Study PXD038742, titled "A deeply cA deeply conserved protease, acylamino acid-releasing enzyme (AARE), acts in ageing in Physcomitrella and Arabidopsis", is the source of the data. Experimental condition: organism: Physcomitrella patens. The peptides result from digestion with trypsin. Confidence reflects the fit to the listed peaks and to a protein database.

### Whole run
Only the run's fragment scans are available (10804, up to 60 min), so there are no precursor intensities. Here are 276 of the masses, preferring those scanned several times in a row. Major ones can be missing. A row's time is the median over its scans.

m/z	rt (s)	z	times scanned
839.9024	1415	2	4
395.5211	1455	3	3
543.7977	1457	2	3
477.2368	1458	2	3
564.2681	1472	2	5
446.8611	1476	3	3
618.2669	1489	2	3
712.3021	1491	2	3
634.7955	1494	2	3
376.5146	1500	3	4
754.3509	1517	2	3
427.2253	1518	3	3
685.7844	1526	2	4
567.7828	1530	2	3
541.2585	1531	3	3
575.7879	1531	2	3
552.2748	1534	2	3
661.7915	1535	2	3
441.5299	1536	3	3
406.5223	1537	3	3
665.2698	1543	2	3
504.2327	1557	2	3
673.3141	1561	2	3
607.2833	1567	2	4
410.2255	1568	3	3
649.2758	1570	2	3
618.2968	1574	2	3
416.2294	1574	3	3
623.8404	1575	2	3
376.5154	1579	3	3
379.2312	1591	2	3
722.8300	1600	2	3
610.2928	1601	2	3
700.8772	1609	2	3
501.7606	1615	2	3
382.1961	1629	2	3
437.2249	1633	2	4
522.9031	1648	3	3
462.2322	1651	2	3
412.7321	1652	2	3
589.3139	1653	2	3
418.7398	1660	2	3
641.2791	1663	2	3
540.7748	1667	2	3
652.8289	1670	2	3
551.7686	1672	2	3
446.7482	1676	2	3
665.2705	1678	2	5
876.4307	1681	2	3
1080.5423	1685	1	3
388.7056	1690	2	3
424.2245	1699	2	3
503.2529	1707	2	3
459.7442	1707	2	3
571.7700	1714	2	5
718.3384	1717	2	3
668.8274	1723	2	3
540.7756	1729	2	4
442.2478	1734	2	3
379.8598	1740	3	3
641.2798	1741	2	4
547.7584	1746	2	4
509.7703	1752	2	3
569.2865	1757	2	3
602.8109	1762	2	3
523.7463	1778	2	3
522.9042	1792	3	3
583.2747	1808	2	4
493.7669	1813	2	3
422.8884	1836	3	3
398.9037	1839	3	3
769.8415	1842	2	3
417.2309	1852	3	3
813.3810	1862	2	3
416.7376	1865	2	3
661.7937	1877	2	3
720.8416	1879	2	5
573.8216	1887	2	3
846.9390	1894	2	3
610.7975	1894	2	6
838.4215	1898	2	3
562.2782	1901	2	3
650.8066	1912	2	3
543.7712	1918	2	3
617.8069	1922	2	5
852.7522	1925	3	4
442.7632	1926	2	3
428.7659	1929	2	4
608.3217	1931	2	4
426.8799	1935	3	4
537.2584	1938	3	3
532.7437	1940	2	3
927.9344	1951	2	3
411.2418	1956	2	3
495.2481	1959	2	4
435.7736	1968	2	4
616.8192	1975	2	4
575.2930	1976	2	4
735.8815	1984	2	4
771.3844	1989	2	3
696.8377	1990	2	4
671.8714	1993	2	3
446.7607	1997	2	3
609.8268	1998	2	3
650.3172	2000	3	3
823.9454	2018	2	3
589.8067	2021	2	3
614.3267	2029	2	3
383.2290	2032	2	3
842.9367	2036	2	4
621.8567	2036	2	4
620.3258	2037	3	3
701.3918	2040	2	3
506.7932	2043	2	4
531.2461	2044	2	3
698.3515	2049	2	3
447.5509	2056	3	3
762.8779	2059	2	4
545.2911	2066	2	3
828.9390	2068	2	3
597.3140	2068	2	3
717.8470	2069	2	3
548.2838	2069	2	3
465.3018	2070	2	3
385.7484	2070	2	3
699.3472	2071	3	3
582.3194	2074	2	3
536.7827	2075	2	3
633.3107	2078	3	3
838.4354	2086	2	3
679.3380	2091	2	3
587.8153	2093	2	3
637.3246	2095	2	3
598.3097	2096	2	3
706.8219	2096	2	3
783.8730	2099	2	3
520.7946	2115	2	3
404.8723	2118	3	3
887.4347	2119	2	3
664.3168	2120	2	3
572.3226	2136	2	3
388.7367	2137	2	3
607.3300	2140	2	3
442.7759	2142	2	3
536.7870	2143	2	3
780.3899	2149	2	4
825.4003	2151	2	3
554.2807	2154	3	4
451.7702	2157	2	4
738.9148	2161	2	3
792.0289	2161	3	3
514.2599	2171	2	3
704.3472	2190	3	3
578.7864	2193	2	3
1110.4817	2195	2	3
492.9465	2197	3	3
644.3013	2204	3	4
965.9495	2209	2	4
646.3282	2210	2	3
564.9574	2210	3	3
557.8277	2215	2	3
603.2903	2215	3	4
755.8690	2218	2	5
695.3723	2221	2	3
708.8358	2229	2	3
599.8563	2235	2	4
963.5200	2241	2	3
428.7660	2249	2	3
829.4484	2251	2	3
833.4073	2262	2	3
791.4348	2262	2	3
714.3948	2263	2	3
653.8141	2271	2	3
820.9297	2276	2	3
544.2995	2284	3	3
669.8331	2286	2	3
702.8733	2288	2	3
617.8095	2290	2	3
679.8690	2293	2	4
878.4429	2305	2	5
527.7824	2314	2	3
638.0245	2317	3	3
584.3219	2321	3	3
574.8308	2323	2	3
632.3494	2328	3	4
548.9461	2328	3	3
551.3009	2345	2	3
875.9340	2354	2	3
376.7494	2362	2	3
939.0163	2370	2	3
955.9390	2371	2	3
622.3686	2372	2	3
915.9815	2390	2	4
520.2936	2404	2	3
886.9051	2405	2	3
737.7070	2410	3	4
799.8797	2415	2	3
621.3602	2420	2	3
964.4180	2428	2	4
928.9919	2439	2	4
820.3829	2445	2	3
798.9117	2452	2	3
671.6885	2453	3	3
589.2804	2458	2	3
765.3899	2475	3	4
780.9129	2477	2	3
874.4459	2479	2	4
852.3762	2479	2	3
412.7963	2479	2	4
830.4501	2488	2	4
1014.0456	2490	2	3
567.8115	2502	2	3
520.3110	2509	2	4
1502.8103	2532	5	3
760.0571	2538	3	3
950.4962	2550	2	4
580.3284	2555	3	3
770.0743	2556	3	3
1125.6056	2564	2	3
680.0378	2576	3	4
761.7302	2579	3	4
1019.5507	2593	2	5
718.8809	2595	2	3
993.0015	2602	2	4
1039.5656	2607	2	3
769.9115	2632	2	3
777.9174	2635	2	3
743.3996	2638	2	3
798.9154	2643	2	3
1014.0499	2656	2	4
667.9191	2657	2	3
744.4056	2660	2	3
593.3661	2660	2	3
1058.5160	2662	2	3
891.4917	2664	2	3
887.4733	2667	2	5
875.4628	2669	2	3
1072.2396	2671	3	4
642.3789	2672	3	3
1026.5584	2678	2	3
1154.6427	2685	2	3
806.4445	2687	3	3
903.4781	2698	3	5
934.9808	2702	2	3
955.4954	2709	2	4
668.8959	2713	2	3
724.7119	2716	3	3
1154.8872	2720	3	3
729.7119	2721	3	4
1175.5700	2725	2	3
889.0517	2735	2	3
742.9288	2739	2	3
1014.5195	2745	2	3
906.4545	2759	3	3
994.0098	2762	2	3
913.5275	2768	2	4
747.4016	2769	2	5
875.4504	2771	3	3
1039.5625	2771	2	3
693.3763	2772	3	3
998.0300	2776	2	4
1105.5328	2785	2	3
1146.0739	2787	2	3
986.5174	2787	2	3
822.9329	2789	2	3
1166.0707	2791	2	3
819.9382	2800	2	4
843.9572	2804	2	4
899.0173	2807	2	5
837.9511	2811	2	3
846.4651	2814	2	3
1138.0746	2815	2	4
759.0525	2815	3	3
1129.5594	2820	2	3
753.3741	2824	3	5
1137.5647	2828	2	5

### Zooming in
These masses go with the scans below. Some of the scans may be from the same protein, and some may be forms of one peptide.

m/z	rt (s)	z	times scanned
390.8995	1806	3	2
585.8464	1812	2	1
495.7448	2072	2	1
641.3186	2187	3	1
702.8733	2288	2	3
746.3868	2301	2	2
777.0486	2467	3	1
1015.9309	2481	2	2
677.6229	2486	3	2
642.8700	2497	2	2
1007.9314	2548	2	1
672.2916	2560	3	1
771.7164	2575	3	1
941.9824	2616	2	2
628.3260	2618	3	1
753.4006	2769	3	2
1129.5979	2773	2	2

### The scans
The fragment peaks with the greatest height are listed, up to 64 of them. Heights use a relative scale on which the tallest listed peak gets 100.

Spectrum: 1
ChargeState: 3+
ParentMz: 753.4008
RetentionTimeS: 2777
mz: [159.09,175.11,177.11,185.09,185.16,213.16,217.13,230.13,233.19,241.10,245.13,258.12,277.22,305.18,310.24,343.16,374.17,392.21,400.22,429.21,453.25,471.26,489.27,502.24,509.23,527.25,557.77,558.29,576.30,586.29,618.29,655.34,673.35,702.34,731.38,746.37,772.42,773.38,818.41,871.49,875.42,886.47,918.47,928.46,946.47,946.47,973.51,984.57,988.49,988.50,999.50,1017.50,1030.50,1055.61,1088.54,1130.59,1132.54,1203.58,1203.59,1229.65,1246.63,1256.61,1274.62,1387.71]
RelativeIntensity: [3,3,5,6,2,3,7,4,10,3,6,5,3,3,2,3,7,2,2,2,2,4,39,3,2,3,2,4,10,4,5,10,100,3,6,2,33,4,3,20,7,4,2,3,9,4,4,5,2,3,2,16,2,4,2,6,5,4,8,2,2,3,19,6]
Leading candidate: WAPFPFELSGAALVVPSPSGTK (confidence 99%)
Protein: Prolyl endopeptidase (LOC112289886, A0A2K1JRJ6, Physcomitrium patens)
Fragment ions: immonium W at 159.09; int(LV-CO) at 185.16; int(LV) at 213.16; int(PF-CO) at 217.13; a2 at 230.13; int(PF) at 245.13; b2 at 258.12; y3 at 305.18; int(PSGT) at 343.16; int(PFE) at 374.17; y4 at 392.21; y5-H2O at 471.26; y5 at 489.27; b4 at 502.24; int(PSPSGT) at 527.25; y6-H2O at 558.29; y6 at 576.30; int(PFPFE) at 618.29; y7-H2O at 655.34; y7 at 673.35; int(PFPFEL) at 731.38; b6 at 746.37; y8 at 772.42; y9 at 871.49; b7 at 875.42; y10 at 984.57; b8 at 988.49; y11 at 1055.61; b10 at 1132.54; b11 at 1203.58; a12 at 1246.63; b12-H2O at 1256.61; b12 at 1274.62; b13 at 1387.71

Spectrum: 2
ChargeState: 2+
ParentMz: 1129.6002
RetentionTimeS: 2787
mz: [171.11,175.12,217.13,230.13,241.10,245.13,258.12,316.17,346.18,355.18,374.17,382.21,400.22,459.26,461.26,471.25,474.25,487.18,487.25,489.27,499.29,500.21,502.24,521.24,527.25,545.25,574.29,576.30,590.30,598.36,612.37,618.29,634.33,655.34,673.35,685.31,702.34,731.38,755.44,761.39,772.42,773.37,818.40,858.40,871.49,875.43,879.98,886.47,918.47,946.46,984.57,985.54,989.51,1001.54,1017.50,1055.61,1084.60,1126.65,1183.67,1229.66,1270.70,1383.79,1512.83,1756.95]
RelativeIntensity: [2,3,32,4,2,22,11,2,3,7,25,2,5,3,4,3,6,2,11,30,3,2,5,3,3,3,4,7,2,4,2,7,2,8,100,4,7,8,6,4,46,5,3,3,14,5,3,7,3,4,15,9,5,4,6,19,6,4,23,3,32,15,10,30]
The same neutral mass as scan 1, at another charge and at about the same time. The peaks in common include scan 1's b4, y5, y6, y7, y8, y9, y10 and y11.
Leading candidate: WAPFPFELSGAALVVPSPSGTK (confidence 99%)
Protein: Prolyl endopeptidase (LOC112289886, A0A2K1JRJ6, Physcomitrium patens)
Fragment ions: int(PF-CO) at 217.13; a2 at 230.13; int(PF) at 245.13; b2 at 258.12; int(APF) at 316.17; b3 at 355.18; int(PFE) at 374.17; y5-H2O at 471.25; a4 at 474.25; int(PFEL) at 487.25; y5 at 489.27; b4 at 502.24; int(FPFE) at 521.24; int(PSPSGT) at 527.25; int(PFELS) at 574.29; y6 at 576.30; int(PFPFE) at 618.29; y7-H2O at 655.34; y7 at 673.35; int(PFPFEL) at 731.38; y8 at 772.42; y9 at 871.49; y10 at 984.57; y11 at 1055.61; y12 at 1126.65; y13 at 1183.67; y14 at 1270.70; y15 at 1383.79; y16 at 1512.83; y18 at 1756.95

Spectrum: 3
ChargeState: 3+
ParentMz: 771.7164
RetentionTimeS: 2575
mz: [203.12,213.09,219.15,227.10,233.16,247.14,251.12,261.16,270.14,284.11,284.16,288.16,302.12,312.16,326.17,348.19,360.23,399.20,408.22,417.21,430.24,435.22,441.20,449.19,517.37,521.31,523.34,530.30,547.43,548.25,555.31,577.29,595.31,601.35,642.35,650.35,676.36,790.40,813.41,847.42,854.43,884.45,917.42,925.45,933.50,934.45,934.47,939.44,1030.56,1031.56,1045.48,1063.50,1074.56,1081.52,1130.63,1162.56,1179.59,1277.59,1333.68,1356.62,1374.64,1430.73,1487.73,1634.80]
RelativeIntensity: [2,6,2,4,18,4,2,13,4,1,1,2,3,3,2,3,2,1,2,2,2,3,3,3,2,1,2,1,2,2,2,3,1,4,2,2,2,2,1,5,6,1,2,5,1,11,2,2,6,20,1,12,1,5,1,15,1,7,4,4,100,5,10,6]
Leading candidate: IFMSTVFIPDVESGNVKNC(cam)R (confidence 99%)
Protein: Prolyl endopeptidase (LOC112289886, A0A2K1JRJ6, Physcomitrium patens)
Fragment ions: int(PD) at 213.09; int(VF-CO) at 219.15; a2 at 233.16; int(VF) at 247.14; b2 at 261.16; int(STV-H2O) at 270.14; int(STV) at 288.16; int(PDV) at 312.16; int(IPD) at 326.17; int(TVF) at 348.19; int(VFI) at 360.23; int(STVF) at 435.22; int(PDVE) at 441.20; y3 at 449.19; y4 at 577.29; y5 at 676.36; y6 at 790.40; y7 at 847.42; y8-NH3 at 917.42; y8 at 934.45; y9-H2O at 1045.48; y9 at 1063.50; y10 at 1162.56; y11 at 1277.59; y12-H2O at 1356.62; y12 at 1374.64; y13 at 1487.73; y14 at 1634.80

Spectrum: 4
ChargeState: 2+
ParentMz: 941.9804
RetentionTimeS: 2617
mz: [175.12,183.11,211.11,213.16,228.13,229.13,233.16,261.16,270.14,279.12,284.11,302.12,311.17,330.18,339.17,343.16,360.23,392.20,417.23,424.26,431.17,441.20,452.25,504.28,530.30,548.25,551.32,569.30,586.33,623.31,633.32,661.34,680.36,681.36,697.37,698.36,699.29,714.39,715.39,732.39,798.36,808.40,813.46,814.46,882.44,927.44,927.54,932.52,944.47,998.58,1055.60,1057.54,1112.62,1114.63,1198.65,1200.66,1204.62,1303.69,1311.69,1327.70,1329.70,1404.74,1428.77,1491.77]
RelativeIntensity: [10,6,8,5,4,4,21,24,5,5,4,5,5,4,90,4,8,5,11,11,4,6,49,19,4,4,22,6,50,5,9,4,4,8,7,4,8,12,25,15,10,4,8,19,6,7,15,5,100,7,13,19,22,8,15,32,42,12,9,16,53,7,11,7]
Against scan 3, this peptide measures about 430.18 Da lighter. Recurring here: that scan's b2. Moved by the same mass: that scan's y8 to 504.28 (y5 here), y9 to 633.32 (y6 here), y10 to 732.39 (y7 here), y12 to 944.47 (y9 here), y14 to 1204.62 (y11 here).
Leading candidate: IFMSTVFIPDVESGNVK (confidence 99%)
Protein: Prolyl endopeptidase (LOC112289886, A0A2K1JRJ6, Physcomitrium patens)
Fragment ions: a2 at 233.16; b2 at 261.16; y3 at 360.23; b3 at 392.20; int(DVES) at 431.17; int(PDVE) at 441.20; y5 at 504.28; y6 at 633.32; b6-H2O at 661.34; y7 at 732.39; b7-H2O at 808.40; y9-NH3 at 927.44; y9 at 944.47; y11 at 1204.62; y12 at 1303.69; y13 at 1404.74; y14 at 1491.77

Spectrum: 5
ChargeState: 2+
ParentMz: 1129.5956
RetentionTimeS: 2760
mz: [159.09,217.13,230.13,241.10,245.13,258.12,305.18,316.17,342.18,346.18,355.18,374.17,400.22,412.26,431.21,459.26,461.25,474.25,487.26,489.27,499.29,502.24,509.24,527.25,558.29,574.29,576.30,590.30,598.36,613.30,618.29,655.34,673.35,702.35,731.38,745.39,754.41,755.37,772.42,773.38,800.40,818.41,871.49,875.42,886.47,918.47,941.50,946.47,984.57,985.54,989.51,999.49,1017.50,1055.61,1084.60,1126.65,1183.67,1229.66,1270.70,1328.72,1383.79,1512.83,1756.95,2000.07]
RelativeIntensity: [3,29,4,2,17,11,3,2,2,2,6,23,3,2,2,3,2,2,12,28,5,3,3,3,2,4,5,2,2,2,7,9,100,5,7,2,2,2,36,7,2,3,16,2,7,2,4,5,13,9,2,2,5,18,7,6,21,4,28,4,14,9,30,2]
Same neutral mass as scan 1, at another charge and at about the same time. Shared peaks include that scan's y3, y5, y6, y7, y8, y9, y10 and y11.
Leading candidate: WAPFPFELSGAALVVPSPSGTK (confidence 99%)
Protein: Prolyl endopeptidase (LOC112289886, A0A2K1JRJ6, Physcomitrium patens)
Fragment ions: immonium W at 159.09; int(PF-CO) at 217.13; a2 at 230.13; int(PF) at 245.13; b2 at 258.12; y3 at 305.18; int(APF) at 316.17; int(PFP) at 342.18; b3 at 355.18; int(PFE) at 374.17; a4 at 474.25; int(PFEL) at 487.26; y5 at 489.27; b4 at 502.24; int(PSPSGT) at 527.25; y6-H2O at 558.29; int(PFELS) at 574.29; y6 at 576.30; int(PFPFE) at 618.29; y7-H2O at 655.34; y7 at 673.35; int(PFPFEL) at 731.38; y8-H2O at 754.41; y8 at 772.42; y9 at 871.49; y10 at 984.57; y11 at 1055.61; y12 at 1126.65; y13 at 1183.67; y14 at 1270.70; y15 at 1383.79; y16 at 1512.83; y18 at 1756.95

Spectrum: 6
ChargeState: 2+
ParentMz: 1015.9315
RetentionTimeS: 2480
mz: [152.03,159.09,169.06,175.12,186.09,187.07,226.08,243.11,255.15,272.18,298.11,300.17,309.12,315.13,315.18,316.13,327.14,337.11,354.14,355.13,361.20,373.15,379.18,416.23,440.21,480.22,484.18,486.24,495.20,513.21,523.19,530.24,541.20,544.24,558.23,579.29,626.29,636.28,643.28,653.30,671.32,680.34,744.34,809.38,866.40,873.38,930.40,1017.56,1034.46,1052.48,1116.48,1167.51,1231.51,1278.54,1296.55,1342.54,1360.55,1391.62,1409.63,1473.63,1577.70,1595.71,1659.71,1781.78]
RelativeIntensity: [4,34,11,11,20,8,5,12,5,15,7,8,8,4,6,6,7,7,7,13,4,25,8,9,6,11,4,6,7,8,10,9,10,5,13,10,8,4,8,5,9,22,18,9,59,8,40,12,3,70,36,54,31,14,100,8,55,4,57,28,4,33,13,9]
Leading candidate: GQGEWIEDWGETYTGM(ox)R (confidence 99%)
Protein: Prolyl endopeptidase (LOC112289886, A0A2K1JRJ6, Physcomitrium patens)
Fragment ions: immonium W at 159.09; b2-NH3 at 169.06; y1 at 175.12; b2 at 186.09; b3-NH3 at 226.08; b3 at 243.11; int(QGE) at 315.13; y3-CH4SO at 315.18; b4-H2O at 354.14; b4-NH3 at 355.13; int(GEW) at 373.15; y3 at 379.18; y4-CH4SO at 416.23; y4 at 480.22; int(GEWI) at 486.24; a5 at 530.24; b5-NH3 at 541.20; int(WIED) at 544.24; b5 at 558.23; y5-CH4SO at 579.29; y5 at 643.28; b6-H2O at 653.30; b6 at 671.32; y6-CH4SO at 680.34; y6 at 744.34; y7-CH4SO at 809.38; y8-CH4SO at 866.40; y7 at 873.38; y8 at 930.40; y9-CH4SO at 1052.48; y9 at 1116.48; y10-CH4SO at 1167.51; y10 at 1231.51; y11-CH4SO at 1296.55; y11-H2O at 1342.54; y11 at 1360.55; y12-CH4SO at 1409.63; y12 at 1473.63; y13-CH4SO at 1595.71; y13 at 1659.71; y15-CH4SO at 1781.78

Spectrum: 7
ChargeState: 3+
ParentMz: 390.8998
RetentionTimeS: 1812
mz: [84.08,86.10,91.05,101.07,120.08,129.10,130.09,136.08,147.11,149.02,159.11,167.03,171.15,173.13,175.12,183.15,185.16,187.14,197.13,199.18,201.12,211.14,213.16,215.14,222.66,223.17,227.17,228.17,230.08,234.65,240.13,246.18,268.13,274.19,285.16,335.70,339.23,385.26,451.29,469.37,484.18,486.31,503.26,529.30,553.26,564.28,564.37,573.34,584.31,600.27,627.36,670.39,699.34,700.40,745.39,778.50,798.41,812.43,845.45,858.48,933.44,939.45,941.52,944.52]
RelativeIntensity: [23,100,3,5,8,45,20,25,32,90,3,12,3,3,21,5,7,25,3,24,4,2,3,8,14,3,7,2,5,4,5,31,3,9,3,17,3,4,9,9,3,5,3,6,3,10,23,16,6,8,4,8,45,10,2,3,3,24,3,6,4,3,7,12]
Leading candidate: LLVVRNDDVK (confidence 99%)
Protein: Prolyl endopeptidase (LOC112289886, A0A2K1JRJ6, Physcomitrium patens)
Fragment ions: immonium K-NH3 at 84.08; immonium L/I at 86.10; y1-H2O at 129.10; y1-NH3 at 130.09; y1 at 147.11; a2 at 199.18; b2 at 227.17; y2 at 246.18; b6-H2O(2+) at 339.23; y9(2+) at 529.30; y7 at 845.45; y8 at 944.52

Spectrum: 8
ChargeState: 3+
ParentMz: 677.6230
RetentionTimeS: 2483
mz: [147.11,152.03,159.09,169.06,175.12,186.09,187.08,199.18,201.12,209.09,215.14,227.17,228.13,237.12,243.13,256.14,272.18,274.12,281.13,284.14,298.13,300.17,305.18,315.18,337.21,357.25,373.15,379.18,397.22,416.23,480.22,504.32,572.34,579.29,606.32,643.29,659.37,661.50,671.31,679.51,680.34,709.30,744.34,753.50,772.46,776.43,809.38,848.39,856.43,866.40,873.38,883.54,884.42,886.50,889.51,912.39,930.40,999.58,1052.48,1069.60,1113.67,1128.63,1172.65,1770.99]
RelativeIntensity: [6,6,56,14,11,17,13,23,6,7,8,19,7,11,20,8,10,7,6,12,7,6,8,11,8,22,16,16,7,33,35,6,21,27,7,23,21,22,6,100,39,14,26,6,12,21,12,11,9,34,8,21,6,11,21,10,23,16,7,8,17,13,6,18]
The same neutral mass as scan 6, at another charge and at about the same time. The peaks in common include that scan's b6, y1, y3, y4, y5, y6, y7 and y8.
Leading candidate: GQGEWIEDWGETYTGM(ox)R (confidence 99%)
Protein: Prolyl endopeptidase (LOC112289886, A0A2K1JRJ6, Physcomitrium patens)
Fragment ions: immonium W at 159.09; b2-NH3 at 169.06; y1 at 175.12; b2 at 186.09; y3-CH4SO at 315.18; int(GEW) at 373.15; y3 at 379.18; y4-CH4SO at 416.23; y4 at 480.22; y5-CH4SO at 579.29; y5 at 643.29; b6 at 671.31; y6-CH4SO at 680.34; y6 at 744.34; y7-CH4SO at 809.38; y8-CH4SO at 866.40; y7 at 873.38; y8-H2O at 912.39; y8 at 930.40; y9-CH4SO at 1052.48

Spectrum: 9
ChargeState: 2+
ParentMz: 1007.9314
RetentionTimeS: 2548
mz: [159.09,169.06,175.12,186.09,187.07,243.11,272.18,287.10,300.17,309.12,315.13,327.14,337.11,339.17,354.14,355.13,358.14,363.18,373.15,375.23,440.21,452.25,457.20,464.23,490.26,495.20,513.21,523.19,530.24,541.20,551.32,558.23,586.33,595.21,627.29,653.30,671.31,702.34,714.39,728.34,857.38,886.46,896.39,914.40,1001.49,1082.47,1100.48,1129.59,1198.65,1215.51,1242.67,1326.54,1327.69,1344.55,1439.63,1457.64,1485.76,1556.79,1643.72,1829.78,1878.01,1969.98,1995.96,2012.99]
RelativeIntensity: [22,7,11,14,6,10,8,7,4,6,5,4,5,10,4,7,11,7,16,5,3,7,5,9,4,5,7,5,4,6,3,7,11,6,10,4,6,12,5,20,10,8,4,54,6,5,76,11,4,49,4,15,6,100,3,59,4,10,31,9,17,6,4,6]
Relative to scan 8, this peptide measures about 16.00 Da lighter. Recurring here: scan 8's b2, b6 and y1. Moved by the same mass: that scan's y3 to 363.18, y4 to 464.23, y5 to 627.29, y6 to 728.34, y7 to 857.38.
Leading candidate: GQGEWIEDWGETYTGMR (confidence 99%)
Protein: Prolyl endopeptidase (LOC112289886, A0A2K1JRJ6, Physcomitrium patens)
Fragment ions: immonium W at 159.09; b2-NH3 at 169.06; y1 at 175.12; b2 at 186.09; int(GE) at 187.07; b3 at 243.11; int(WI-CO) at 272.18; int(WI) at 300.17; int(QGE) at 315.13; b4-H2O at 354.14; y3 at 363.18; int(GEW) at 373.15; y4 at 464.23; a5 at 530.24; b5-NH3 at 541.20; b5 at 558.23; y5 at 627.29; b6-H2O at 653.30; b6 at 671.31; y6 at 728.34; y7 at 857.38; y8-H2O at 896.39; y8 at 914.40; y9-H2O at 1082.47; y9 at 1100.48; y10 at 1215.51; y11-H2O at 1326.54; y11 at 1344.55; y12-H2O at 1439.63; y12 at 1457.64; y13 at 1643.72; y15 at 1829.78

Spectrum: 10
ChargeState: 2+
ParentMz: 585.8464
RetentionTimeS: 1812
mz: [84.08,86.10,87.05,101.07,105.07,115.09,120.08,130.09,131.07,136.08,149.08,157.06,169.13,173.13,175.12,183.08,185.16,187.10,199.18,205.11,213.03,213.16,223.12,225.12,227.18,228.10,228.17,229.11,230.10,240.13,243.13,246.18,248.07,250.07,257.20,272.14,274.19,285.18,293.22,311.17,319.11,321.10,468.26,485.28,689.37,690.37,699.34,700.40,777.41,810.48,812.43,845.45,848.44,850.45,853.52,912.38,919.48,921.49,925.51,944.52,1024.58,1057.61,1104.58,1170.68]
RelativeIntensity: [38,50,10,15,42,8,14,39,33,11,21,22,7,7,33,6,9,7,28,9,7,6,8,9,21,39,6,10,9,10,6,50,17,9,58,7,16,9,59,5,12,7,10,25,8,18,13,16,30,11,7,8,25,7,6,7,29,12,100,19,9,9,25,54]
The same neutral mass as scan 7, in a different charge state and at about the same time. The peaks in common include scan 7's b2, y2, y7 and y8.
Leading candidate: LLVVRNDDVK (confidence 99%)
Protein: Prolyl endopeptidase (LOC112289886, A0A2K1JRJ6, Physcomitrium patens)
Fragment ions: immonium K-NH3 at 84.08; immonium L/I at 86.10; y1-NH3 at 130.09; a2 at 199.18; b2 at 227.18; y2-H2O at 228.17; y2 at 246.18; b7 at 810.48; y7 at 845.45; b8 at 925.51; y8 at 944.52; b9 at 1024.58; y9 at 1057.61; precursor at 1170.68

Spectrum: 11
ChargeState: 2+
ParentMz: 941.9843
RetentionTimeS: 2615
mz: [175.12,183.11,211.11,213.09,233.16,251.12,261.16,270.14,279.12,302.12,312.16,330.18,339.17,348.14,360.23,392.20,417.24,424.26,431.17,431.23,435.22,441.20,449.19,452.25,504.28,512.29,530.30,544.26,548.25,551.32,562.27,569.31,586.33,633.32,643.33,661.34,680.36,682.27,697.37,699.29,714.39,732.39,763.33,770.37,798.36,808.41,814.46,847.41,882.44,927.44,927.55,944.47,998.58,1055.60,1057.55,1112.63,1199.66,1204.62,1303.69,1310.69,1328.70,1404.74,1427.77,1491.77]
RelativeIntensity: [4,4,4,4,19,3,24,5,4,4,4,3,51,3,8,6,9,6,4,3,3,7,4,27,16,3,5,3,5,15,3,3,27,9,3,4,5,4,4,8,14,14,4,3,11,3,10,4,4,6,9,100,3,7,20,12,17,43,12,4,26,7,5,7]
Same precursor as scan 4 and at about the same time. Recurring here: scan 4's y5, y6, y7, y9, y11, y12, y13 and y14.
Leading candidate: IFMSTVFIPDVESGNVK (confidence 99%)
Protein: Prolyl endopeptidase (LOC112289886, A0A2K1JRJ6, Physcomitrium patens)
Fragment ions: int(PD) at 213.09; a2 at 233.16; int(FM-CO) at 251.12; b2 at 261.16; int(FM) at 279.12; int(PDV) at 312.16; y3 at 360.23; b3 at 392.20; int(DVES) at 431.17; int(STVF) at 435.22; int(PDVE) at 441.20; y5 at 504.28; b5-H2O at 562.27; y6 at 633.32; b6-H2O at 661.34; y7 at 732.39; b7-H2O at 808.41; y8 at 847.41; y9-NH3 at 927.44; y9 at 944.47; y10 at 1057.55; y11 at 1204.62; y12 at 1303.69; y13 at 1404.74; y14 at 1491.77

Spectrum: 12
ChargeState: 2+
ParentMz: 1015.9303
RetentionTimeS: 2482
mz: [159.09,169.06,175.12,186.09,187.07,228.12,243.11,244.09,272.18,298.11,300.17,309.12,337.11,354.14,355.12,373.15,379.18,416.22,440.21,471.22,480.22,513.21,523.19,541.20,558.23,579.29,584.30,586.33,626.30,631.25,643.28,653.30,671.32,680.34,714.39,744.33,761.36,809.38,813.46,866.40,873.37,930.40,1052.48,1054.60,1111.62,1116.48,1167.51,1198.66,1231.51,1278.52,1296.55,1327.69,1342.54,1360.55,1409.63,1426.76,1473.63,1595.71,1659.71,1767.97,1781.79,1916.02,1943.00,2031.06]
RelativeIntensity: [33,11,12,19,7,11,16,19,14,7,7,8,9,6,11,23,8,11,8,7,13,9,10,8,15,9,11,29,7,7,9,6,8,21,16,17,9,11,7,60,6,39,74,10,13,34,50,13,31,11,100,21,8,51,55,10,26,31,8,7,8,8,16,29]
The same neutral mass as scan 8, in a different charge state and at about the same time. Recurring here: scan 8's b6, y1, y3, y4, y5, y6, y7 and y8.
Leading candidate: GQGEWIEDWGETYTGM(ox)R (confidence 99%)
Protein: Prolyl endopeptidase (LOC112289886, A0A2K1JRJ6, Physcomitrium patens)
Fragment ions: immonium W at 159.09; b2-NH3 at 169.06; y1 at 175.12; b2 at 186.09; b3 at 243.11; b4-H2O at 354.14; b4-NH3 at 355.12; int(GEW) at 373.15; y3 at 379.18; y4-CH4SO at 416.22; y4 at 480.22; b5-NH3 at 541.20; b5 at 558.23; y5-CH4SO at 579.29; y5 at 643.28; b6-H2O at 653.30; b6 at 671.32; y6-CH4SO at 680.34; y6 at 744.33; y7-CH4SO at 809.38; y8-CH4SO at 866.40; y7 at 873.37; y8 at 930.40; y9-CH4SO at 1052.48; y9 at 1116.48; y10-CH4SO at 1167.51; y10 at 1231.51; y11-CH4SO at 1296.55; y11-H2O at 1342.54; y11 at 1360.55; y12-CH4SO at 1409.63; y12 at 1473.63; y13-CH4SO at 1595.71; y13 at 1659.71; y15-CH4SO at 1781.79

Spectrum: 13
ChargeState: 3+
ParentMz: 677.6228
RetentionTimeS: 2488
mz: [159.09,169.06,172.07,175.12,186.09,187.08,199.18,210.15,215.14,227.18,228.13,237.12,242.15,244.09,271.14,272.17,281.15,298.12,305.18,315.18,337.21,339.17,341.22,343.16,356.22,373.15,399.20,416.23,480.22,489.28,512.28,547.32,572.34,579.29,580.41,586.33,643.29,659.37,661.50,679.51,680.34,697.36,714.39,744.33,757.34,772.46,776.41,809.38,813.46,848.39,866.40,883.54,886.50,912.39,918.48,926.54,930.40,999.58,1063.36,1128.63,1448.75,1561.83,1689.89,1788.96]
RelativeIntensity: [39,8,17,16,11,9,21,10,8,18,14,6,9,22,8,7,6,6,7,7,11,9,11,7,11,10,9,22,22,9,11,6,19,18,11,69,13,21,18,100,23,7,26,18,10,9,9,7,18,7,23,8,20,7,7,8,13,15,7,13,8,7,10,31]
The same neutral mass as scan 12, at another charge and at about the same time. The peaks in common include that scan's b2, y1, y4, y5, y6 and y8.
Leading candidate: GQGEWIEDWGETYTGM(ox)R (confidence 90%)
Protein: Prolyl endopeptidase (LOC112289886, A0A2K1JRJ6, Physcomitrium patens)
Fragment ions: immonium W at 159.09; b2-NH3 at 169.06; y1 at 175.12; b2 at 186.09; y3-CH4SO at 315.18; y4-CH4SO at 416.23; y4 at 480.22; y5-CH4SO at 579.29; y5 at 643.29; y6-CH4SO at 680.34; y6 at 744.33; y7-CH4SO at 809.38; y8-CH4SO at 866.40; y8-H2O at 912.39; y8 at 930.40

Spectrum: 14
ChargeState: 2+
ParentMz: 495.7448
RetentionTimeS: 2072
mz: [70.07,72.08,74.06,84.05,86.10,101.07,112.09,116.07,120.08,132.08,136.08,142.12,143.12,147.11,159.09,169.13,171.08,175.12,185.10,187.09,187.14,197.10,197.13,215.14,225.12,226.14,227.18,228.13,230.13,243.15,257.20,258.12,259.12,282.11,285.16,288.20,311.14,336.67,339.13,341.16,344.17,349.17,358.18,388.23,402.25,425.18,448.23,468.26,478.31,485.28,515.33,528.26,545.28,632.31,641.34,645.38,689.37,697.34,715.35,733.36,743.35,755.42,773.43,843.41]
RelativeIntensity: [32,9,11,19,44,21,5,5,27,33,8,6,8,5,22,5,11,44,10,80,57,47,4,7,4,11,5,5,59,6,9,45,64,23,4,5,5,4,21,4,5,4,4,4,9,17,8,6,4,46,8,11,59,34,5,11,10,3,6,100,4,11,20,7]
Leading candidate: AWTSPSWR (confidence 99%)
Protein: Prolyl endopeptidase (LOC112289886, A0A2K1JRJ6, Physcomitrium patens)
Fragment ions: immonium P at 70.07; immonium T at 74.06; immonium R-NH3 at 112.09; immonium W at 159.09; y1 at 175.12; a2 at 230.13; b2 at 258.12; b3-H2O at 341.16; y2-NH3 at 344.17; y6-H2O(2+) at 358.18; y3 at 448.23; y4-NH3 at 528.26; y4 at 545.28; y5 at 632.31; y6-H2O at 715.35; y6 at 733.36

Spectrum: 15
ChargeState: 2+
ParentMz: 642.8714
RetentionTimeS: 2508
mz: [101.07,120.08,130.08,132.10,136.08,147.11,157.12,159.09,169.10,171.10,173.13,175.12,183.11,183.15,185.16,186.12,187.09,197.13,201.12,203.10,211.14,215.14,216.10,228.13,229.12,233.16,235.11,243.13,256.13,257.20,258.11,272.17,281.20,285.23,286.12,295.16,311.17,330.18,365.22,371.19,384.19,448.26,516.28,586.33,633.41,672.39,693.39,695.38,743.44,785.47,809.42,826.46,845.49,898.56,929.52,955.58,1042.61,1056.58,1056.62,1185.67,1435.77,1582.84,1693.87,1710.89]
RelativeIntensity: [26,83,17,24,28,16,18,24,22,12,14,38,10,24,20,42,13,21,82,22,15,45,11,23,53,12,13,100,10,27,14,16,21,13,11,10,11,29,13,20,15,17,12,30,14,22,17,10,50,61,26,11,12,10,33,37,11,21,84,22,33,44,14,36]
Leading candidate: LEIWGQGQLLK (confidence 99%)
Protein: Prolyl endopeptidase (LOC112289886, A0A2K1JRJ6, Physcomitrium patens)
Fragment ions: immonium Q at 101.07; y1 at 147.11; a2 at 215.14; b2 at 243.13; y10(2+) at 586.33; y7 at 743.44; y8 at 929.52; y9 at 1042.61

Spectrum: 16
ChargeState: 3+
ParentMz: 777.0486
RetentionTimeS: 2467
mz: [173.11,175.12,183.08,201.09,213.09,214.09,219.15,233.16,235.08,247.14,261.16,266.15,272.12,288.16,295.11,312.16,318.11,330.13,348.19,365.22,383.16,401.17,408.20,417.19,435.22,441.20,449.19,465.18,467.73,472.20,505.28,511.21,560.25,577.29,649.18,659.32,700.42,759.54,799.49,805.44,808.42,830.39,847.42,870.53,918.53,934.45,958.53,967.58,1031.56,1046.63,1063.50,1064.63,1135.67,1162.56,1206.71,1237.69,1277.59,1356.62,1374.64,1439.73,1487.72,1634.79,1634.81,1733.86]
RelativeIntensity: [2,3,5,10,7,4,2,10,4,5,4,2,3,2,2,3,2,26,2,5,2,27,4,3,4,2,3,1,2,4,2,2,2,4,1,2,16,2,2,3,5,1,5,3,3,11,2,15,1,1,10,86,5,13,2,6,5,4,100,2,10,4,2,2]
Compared with scan 3, the neutral mass is about 16.00 Da heavier. The peaks in common include scan 3's y7, y8, y9, y10, y11, y12, y13 and y14.
Leading candidate: IFM(ox)STVFIPDVESGNVKNC(cam)R (confidence 99%)
Protein: Prolyl endopeptidase (LOC112289886, A0A2K1JRJ6, Physcomitrium patens)
Fragment ions: y1 at 175.12; int(PD) at 213.09; int(VF-CO) at 219.15; a2 at 233.16; int(VF) at 247.14; b2 at 261.16; int(STV) at 288.16; int(FM(ox)) at 295.11; int(PDV) at 312.16; int(TVF) at 348.19; b3 at 408.20; int(STVF) at 435.22; int(PDVE) at 441.20; y3 at 449.19; y8(2+) at 467.73; y4 at 577.29; y5-NH3 at 659.32; y7-NH3 at 830.39; y7 at 847.42; y8 at 934.45; y9 at 1063.50; y10 at 1162.56; y11 at 1277.59; y12-H2O at 1356.62; y12 at 1374.64; y13 at 1487.72; y14 at 1634.79; y15 at 1733.86

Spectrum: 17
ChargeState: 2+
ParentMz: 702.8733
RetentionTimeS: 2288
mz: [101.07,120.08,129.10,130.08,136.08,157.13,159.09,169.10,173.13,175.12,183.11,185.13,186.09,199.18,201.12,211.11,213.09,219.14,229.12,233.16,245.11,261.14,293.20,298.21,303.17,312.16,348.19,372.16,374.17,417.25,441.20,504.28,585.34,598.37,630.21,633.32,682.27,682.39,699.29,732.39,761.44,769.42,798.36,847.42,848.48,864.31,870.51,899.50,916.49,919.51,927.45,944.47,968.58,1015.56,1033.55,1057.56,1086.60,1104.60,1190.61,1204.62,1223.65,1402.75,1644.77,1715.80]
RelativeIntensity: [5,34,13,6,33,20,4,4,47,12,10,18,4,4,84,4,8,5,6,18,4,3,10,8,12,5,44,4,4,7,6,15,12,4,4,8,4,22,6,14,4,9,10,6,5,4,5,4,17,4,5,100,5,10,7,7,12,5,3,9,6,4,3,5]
Relative to scan 4, this peptide measures about 478.21 Da lighter. Recurring here: that scan's y5, y6, y7, y9 and y11.
Leading candidate: TVFIPDVESGNVK (confidence 99%)
Protein: Prolyl endopeptidase (LOC112289886, A0A2K1JRJ6, Physcomitrium patens)
Fragment ions: immonium F at 120.08; y1-H2O at 129.10; a2 at 173.13; b2-H2O at 183.11; b2 at 201.12; int(VE-H2O) at 211.11; int(PD) at 213.09; int(VE) at 229.12; int(PDV) at 312.16; b3 at 348.19; y4 at 417.25; int(PDVE) at 441.20; y5 at 504.28; y6 at 633.32; y7 at 732.39; y8 at 847.42; y9-NH3 at 927.45; y9 at 944.47; y10 at 1057.56; y11 at 1204.62

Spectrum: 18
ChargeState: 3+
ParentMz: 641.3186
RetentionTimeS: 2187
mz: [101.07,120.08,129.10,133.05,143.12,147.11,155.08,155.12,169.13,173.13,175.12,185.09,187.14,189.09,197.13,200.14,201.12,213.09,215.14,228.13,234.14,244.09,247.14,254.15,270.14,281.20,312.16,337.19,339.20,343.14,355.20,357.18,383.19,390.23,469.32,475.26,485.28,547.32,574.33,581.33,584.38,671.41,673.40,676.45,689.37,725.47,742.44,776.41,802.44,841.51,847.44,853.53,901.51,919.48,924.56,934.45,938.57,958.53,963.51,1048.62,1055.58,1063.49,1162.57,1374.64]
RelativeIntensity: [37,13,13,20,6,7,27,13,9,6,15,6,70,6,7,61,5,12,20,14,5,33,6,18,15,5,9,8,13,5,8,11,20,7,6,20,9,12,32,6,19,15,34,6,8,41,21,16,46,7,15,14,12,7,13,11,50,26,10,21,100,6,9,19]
Against scan 3, the neutral mass is about 391.19 Da lighter. The peaks in common include scan 3's y8, y9, y10 and y12.
Leading candidate: STVFIPDVESGNVKNC(cam)R (confidence 85%); else other (confidence 15%)
Protein: Prolyl endopeptidase (LOC112289886, A0A2K1JRJ6, Physcomitrium patens)
Fragment ions: immonium F at 120.08; y1 at 175.12; b2 at 189.09; b3-H2O at 270.14; y8 at 934.45; y9 at 1063.49; y10 at 1162.57; y12 at 1374.64

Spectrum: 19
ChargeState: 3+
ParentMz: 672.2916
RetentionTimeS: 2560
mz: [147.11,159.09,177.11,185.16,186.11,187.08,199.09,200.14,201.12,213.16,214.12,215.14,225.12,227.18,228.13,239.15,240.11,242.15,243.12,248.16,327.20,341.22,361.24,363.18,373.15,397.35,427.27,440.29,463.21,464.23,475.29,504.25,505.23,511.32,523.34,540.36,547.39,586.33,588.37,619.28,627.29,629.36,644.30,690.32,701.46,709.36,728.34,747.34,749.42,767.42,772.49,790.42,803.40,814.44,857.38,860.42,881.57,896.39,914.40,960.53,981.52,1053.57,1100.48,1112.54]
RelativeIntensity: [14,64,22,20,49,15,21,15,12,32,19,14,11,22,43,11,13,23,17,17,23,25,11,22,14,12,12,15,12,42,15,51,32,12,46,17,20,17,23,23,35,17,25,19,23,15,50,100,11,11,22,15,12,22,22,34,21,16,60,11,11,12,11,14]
The same neutral mass as scan 9, in a different charge state and at about the same time. Recurring here: scan 9's y3, y4, y5, y6, y7, y8 and y9.
Leading candidate: GQGEWIEDWGETYTGMR (confidence 90%)
Protein: Prolyl endopeptidase (LOC112289886, A0A2K1JRJ6, Physcomitrium patens)
Fragment ions: immonium W at 159.09; y3 at 363.18; int(GEW) at 373.15; y4 at 464.23; y5 at 627.29; y6 at 728.34; y7 at 857.38; y8-H2O at 896.39; y8 at 914.40; y9 at 1100.48

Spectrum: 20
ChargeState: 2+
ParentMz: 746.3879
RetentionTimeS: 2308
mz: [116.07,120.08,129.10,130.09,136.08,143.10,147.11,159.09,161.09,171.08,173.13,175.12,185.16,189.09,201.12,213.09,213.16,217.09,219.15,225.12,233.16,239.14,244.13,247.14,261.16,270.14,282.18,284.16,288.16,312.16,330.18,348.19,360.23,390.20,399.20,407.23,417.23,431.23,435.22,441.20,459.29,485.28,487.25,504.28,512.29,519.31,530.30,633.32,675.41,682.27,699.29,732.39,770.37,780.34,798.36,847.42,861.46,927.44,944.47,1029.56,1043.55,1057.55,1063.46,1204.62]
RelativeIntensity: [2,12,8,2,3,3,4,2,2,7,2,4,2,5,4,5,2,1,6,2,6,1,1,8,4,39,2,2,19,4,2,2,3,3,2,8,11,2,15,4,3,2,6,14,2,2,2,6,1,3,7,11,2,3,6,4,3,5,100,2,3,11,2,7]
Compared with scan 17, this peptide measures about 87.03 Da heavier. The peaks in common include scan 17's y5, y6, y7, y8, y9, y10 and y11. Moved by the same mass: that scan's b2 to 288.16 (b3 here), b3 to 435.22 (b4 here).
Leading candidate: STVFIPDVESGNVK (confidence 98%)
Protein: Prolyl endopeptidase (LOC112289886, A0A2K1JRJ6, Physcomitrium patens)
Fragment ions: immonium F at 120.08; y1-H2O at 129.10; y1-NH3 at 130.09; y1 at 147.11; a2 at 161.09; b2-H2O at 171.08; int(TV-CO) at 173.13; b2 at 189.09; int(TV) at 201.12; int(PD) at 213.09; int(VF-CO) at 219.15; int(FI-CO) at 233.16; int(VF) at 247.14; int(FI) at 261.16; b3-H2O at 270.14; b3 at 288.16; int(PDV) at 312.16; int(TVF-H2O) at 330.18; int(TVF) at 348.19; y3 at 360.23; a4 at 407.23; b4 at 435.22; int(PDVE) at 441.20; y5-NH3 at 487.25; y5 at 504.28; b5-H2O at 530.30; y6 at 633.32; y7 at 732.39; y8 at 847.42; y9-NH3 at 927.44; y9 at 944.47; y10 at 1057.55; y11 at 1204.62

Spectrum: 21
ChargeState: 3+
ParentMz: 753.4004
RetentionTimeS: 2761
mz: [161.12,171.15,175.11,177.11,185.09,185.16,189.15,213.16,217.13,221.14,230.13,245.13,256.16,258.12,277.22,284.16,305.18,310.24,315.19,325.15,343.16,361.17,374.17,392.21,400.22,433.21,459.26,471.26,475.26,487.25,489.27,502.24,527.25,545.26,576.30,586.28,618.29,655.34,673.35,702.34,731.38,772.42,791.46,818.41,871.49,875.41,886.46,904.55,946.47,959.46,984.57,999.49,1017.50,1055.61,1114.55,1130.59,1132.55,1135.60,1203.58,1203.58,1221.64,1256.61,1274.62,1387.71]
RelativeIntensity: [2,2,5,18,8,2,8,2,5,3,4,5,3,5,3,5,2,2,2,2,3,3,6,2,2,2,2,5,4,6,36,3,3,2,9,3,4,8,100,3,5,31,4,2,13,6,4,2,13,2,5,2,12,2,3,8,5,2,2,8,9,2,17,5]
Same precursor as scan 1 and at about the same time. Recurring here: that scan's y4, y5, y6, y7, y8, y9, y10 and y11.
Leading candidate: WAPFPFELSGAALVVPSPSGTK (confidence 99%)
Protein: Prolyl endopeptidase (LOC112289886, A0A2K1JRJ6, Physcomitrium patens)
Fragment ions: int(PS) at 185.09; int(LV-CO) at 185.16; int(LV) at 213.16; int(PF-CO) at 217.13; a2 at 230.13; int(PF) at 245.13; int(AAL) at 256.16; b2 at 258.12; int(VPS) at 284.16; y3 at 305.18; int(PSGT) at 343.16; int(PFE) at 374.17; y4 at 392.21; y5-H2O at 471.26; int(PFEL) at 487.25; y5 at 489.27; b4 at 502.24; int(PSPSGT) at 527.25; y6 at 576.30; int(PFPFE) at 618.29; y7-H2O at 655.34; y7 at 673.35; int(PFPFEL) at 731.38; y8 at 772.42; y9 at 871.49; b7 at 875.41; y10 at 984.57; y11 at 1055.61; b10 at 1132.55; b11 at 1203.58; b12-H2O at 1256.61; b12 at 1274.62; b13 at 1387.71

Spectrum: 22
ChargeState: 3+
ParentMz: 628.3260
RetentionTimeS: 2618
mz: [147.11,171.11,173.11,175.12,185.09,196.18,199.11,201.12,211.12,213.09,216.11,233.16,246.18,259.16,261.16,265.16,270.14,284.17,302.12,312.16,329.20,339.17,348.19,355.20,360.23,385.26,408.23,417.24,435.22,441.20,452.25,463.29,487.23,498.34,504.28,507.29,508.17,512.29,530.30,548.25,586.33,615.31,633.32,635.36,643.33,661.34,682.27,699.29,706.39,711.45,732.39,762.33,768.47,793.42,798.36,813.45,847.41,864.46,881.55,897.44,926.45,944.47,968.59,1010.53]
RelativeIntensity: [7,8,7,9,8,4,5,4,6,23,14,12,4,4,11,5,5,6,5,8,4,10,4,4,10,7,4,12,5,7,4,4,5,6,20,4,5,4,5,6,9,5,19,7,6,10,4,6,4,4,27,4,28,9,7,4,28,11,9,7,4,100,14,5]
The same neutral mass as scan 11, in a different charge state and at about the same time. Recurring here: scan 11's b2, y3, y5, y6, y7, y8 and y9.
Leading candidate: IFMSTVFIPDVESGNVK (confidence 99%)
Protein: Prolyl endopeptidase (LOC112289886, A0A2K1JRJ6, Physcomitrium patens)
Fragment ions: y1 at 147.11; int(PD-CO) at 185.09; int(TV) at 201.12; int(PD) at 213.09; a2 at 233.16; y2 at 246.18; b2 at 261.16; int(PDV) at 312.16; int(TVF) at 348.19; y3 at 360.23; int(STVF) at 435.22; int(PDVE) at 441.20; y5 at 504.28; y6-H2O at 615.31; y6 at 633.32; b6-H2O at 661.34; y7 at 732.39; y8 at 847.41; y9-H2O at 926.45; y9 at 944.47

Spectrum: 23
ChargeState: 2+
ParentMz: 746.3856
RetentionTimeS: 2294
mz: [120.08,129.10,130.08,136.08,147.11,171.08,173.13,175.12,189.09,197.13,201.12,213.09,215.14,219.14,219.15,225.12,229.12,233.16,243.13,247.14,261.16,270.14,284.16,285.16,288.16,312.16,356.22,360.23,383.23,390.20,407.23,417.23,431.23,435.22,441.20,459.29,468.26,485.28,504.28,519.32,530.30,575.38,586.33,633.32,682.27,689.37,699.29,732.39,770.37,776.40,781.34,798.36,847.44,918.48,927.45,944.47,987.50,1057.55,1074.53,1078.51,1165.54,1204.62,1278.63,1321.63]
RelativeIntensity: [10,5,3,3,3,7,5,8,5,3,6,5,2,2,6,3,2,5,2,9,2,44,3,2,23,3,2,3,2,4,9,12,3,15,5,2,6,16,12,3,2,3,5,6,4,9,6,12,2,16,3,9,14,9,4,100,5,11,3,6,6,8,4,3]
Same precursor as scan 20 and at about the same time. Shared peaks include scan 20's y1, y3, y5, y6, y7, y9, y10 and y11.
Leading candidate: STVFIPDVESGNVK (confidence 99%)
Protein: Prolyl endopeptidase (LOC112289886, A0A2K1JRJ6, Physcomitrium patens)
Fragment ions: immonium F at 120.08; y1-H2O at 129.10; y1 at 147.11; b2-H2O at 171.08; int(TV-CO) at 173.13; b2 at 189.09; int(TV) at 201.12; int(PD) at 213.09; int(VF-CO) at 219.15; int(FI-CO) at 233.16; int(VF) at 247.14; int(FI) at 261.16; b3-H2O at 270.14; b3 at 288.16; int(PDV) at 312.16; y3 at 360.23; a4 at 407.23; b4 at 435.22; int(PDVE) at 441.20; y5 at 504.28; b5-H2O at 530.30; y6 at 633.32; y7 at 732.39; y9-NH3 at 927.45; y9 at 944.47; y10 at 1057.55; y11 at 1204.62

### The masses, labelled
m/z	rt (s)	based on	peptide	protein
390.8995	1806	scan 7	LLVVRNDDVK	Prolyl endopeptidase (A0A2K1JRJ6)
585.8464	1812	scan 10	LLVVRNDDVK	Prolyl endopeptidase (A0A2K1JRJ6)
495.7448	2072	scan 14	AWTSPSWR	Prolyl endopeptidase (A0A2K1JRJ6)
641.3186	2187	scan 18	STVFIPDVESGNVKNC(cam)R	Prolyl endopeptidase (A0A2K1JRJ6)
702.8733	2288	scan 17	TVFIPDVESGNVK	Prolyl endopeptidase (A0A2K1JRJ6)
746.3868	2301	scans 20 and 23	STVFIPDVESGNVK	Prolyl endopeptidase (A0A2K1JRJ6)
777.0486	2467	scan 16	IFM(ox)STVFIPDVESGNVKNC(cam)R	Prolyl endopeptidase (A0A2K1JRJ6)
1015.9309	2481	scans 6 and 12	GQGEWIEDWGETYTGM(ox)R	Prolyl endopeptidase (A0A2K1JRJ6)
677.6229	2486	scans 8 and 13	GQGEWIEDWGETYTGM(ox)R	Prolyl endopeptidase (A0A2K1JRJ6)
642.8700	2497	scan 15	LEIWGQGQLLK	Prolyl endopeptidase (A0A2K1JRJ6)
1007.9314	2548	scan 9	GQGEWIEDWGETYTGMR	Prolyl endopeptidase (A0A2K1JRJ6)
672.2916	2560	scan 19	GQGEWIEDWGETYTGMR	Prolyl endopeptidase (A0A2K1JRJ6)
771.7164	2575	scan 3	IFMSTVFIPDVESGNVKNC(cam)R	Prolyl endopeptidase (A0A2K1JRJ6)
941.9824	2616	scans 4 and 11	IFMSTVFIPDVESGNVK	Prolyl endopeptidase (A0A2K1JRJ6)
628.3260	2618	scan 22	IFMSTVFIPDVESGNVK	Prolyl endopeptidase (A0A2K1JRJ6)
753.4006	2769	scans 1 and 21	WAPFPFELSGAALVVPSPSGTK	Prolyl endopeptidase (A0A2K1JRJ6)
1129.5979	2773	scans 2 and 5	WAPFPFELSGAALVVPSPSGTK	Prolyl endopeptidase (A0A2K1JRJ6)

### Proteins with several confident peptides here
- Scans 1, 2, 3, 4, 5, 6, 7, 8, 9, 10, 11, 12, 13, 14, 15, 16, 17, 18, 19, 20, 21, 22 and 23: 10 peptides of Prolyl endopeptidase (LOC112289886, A0A2K1JRJ6, Physcomitrium patens). These scans cover residues 42-49, 72-123, 131-141 and 197-213 of its 783 residues.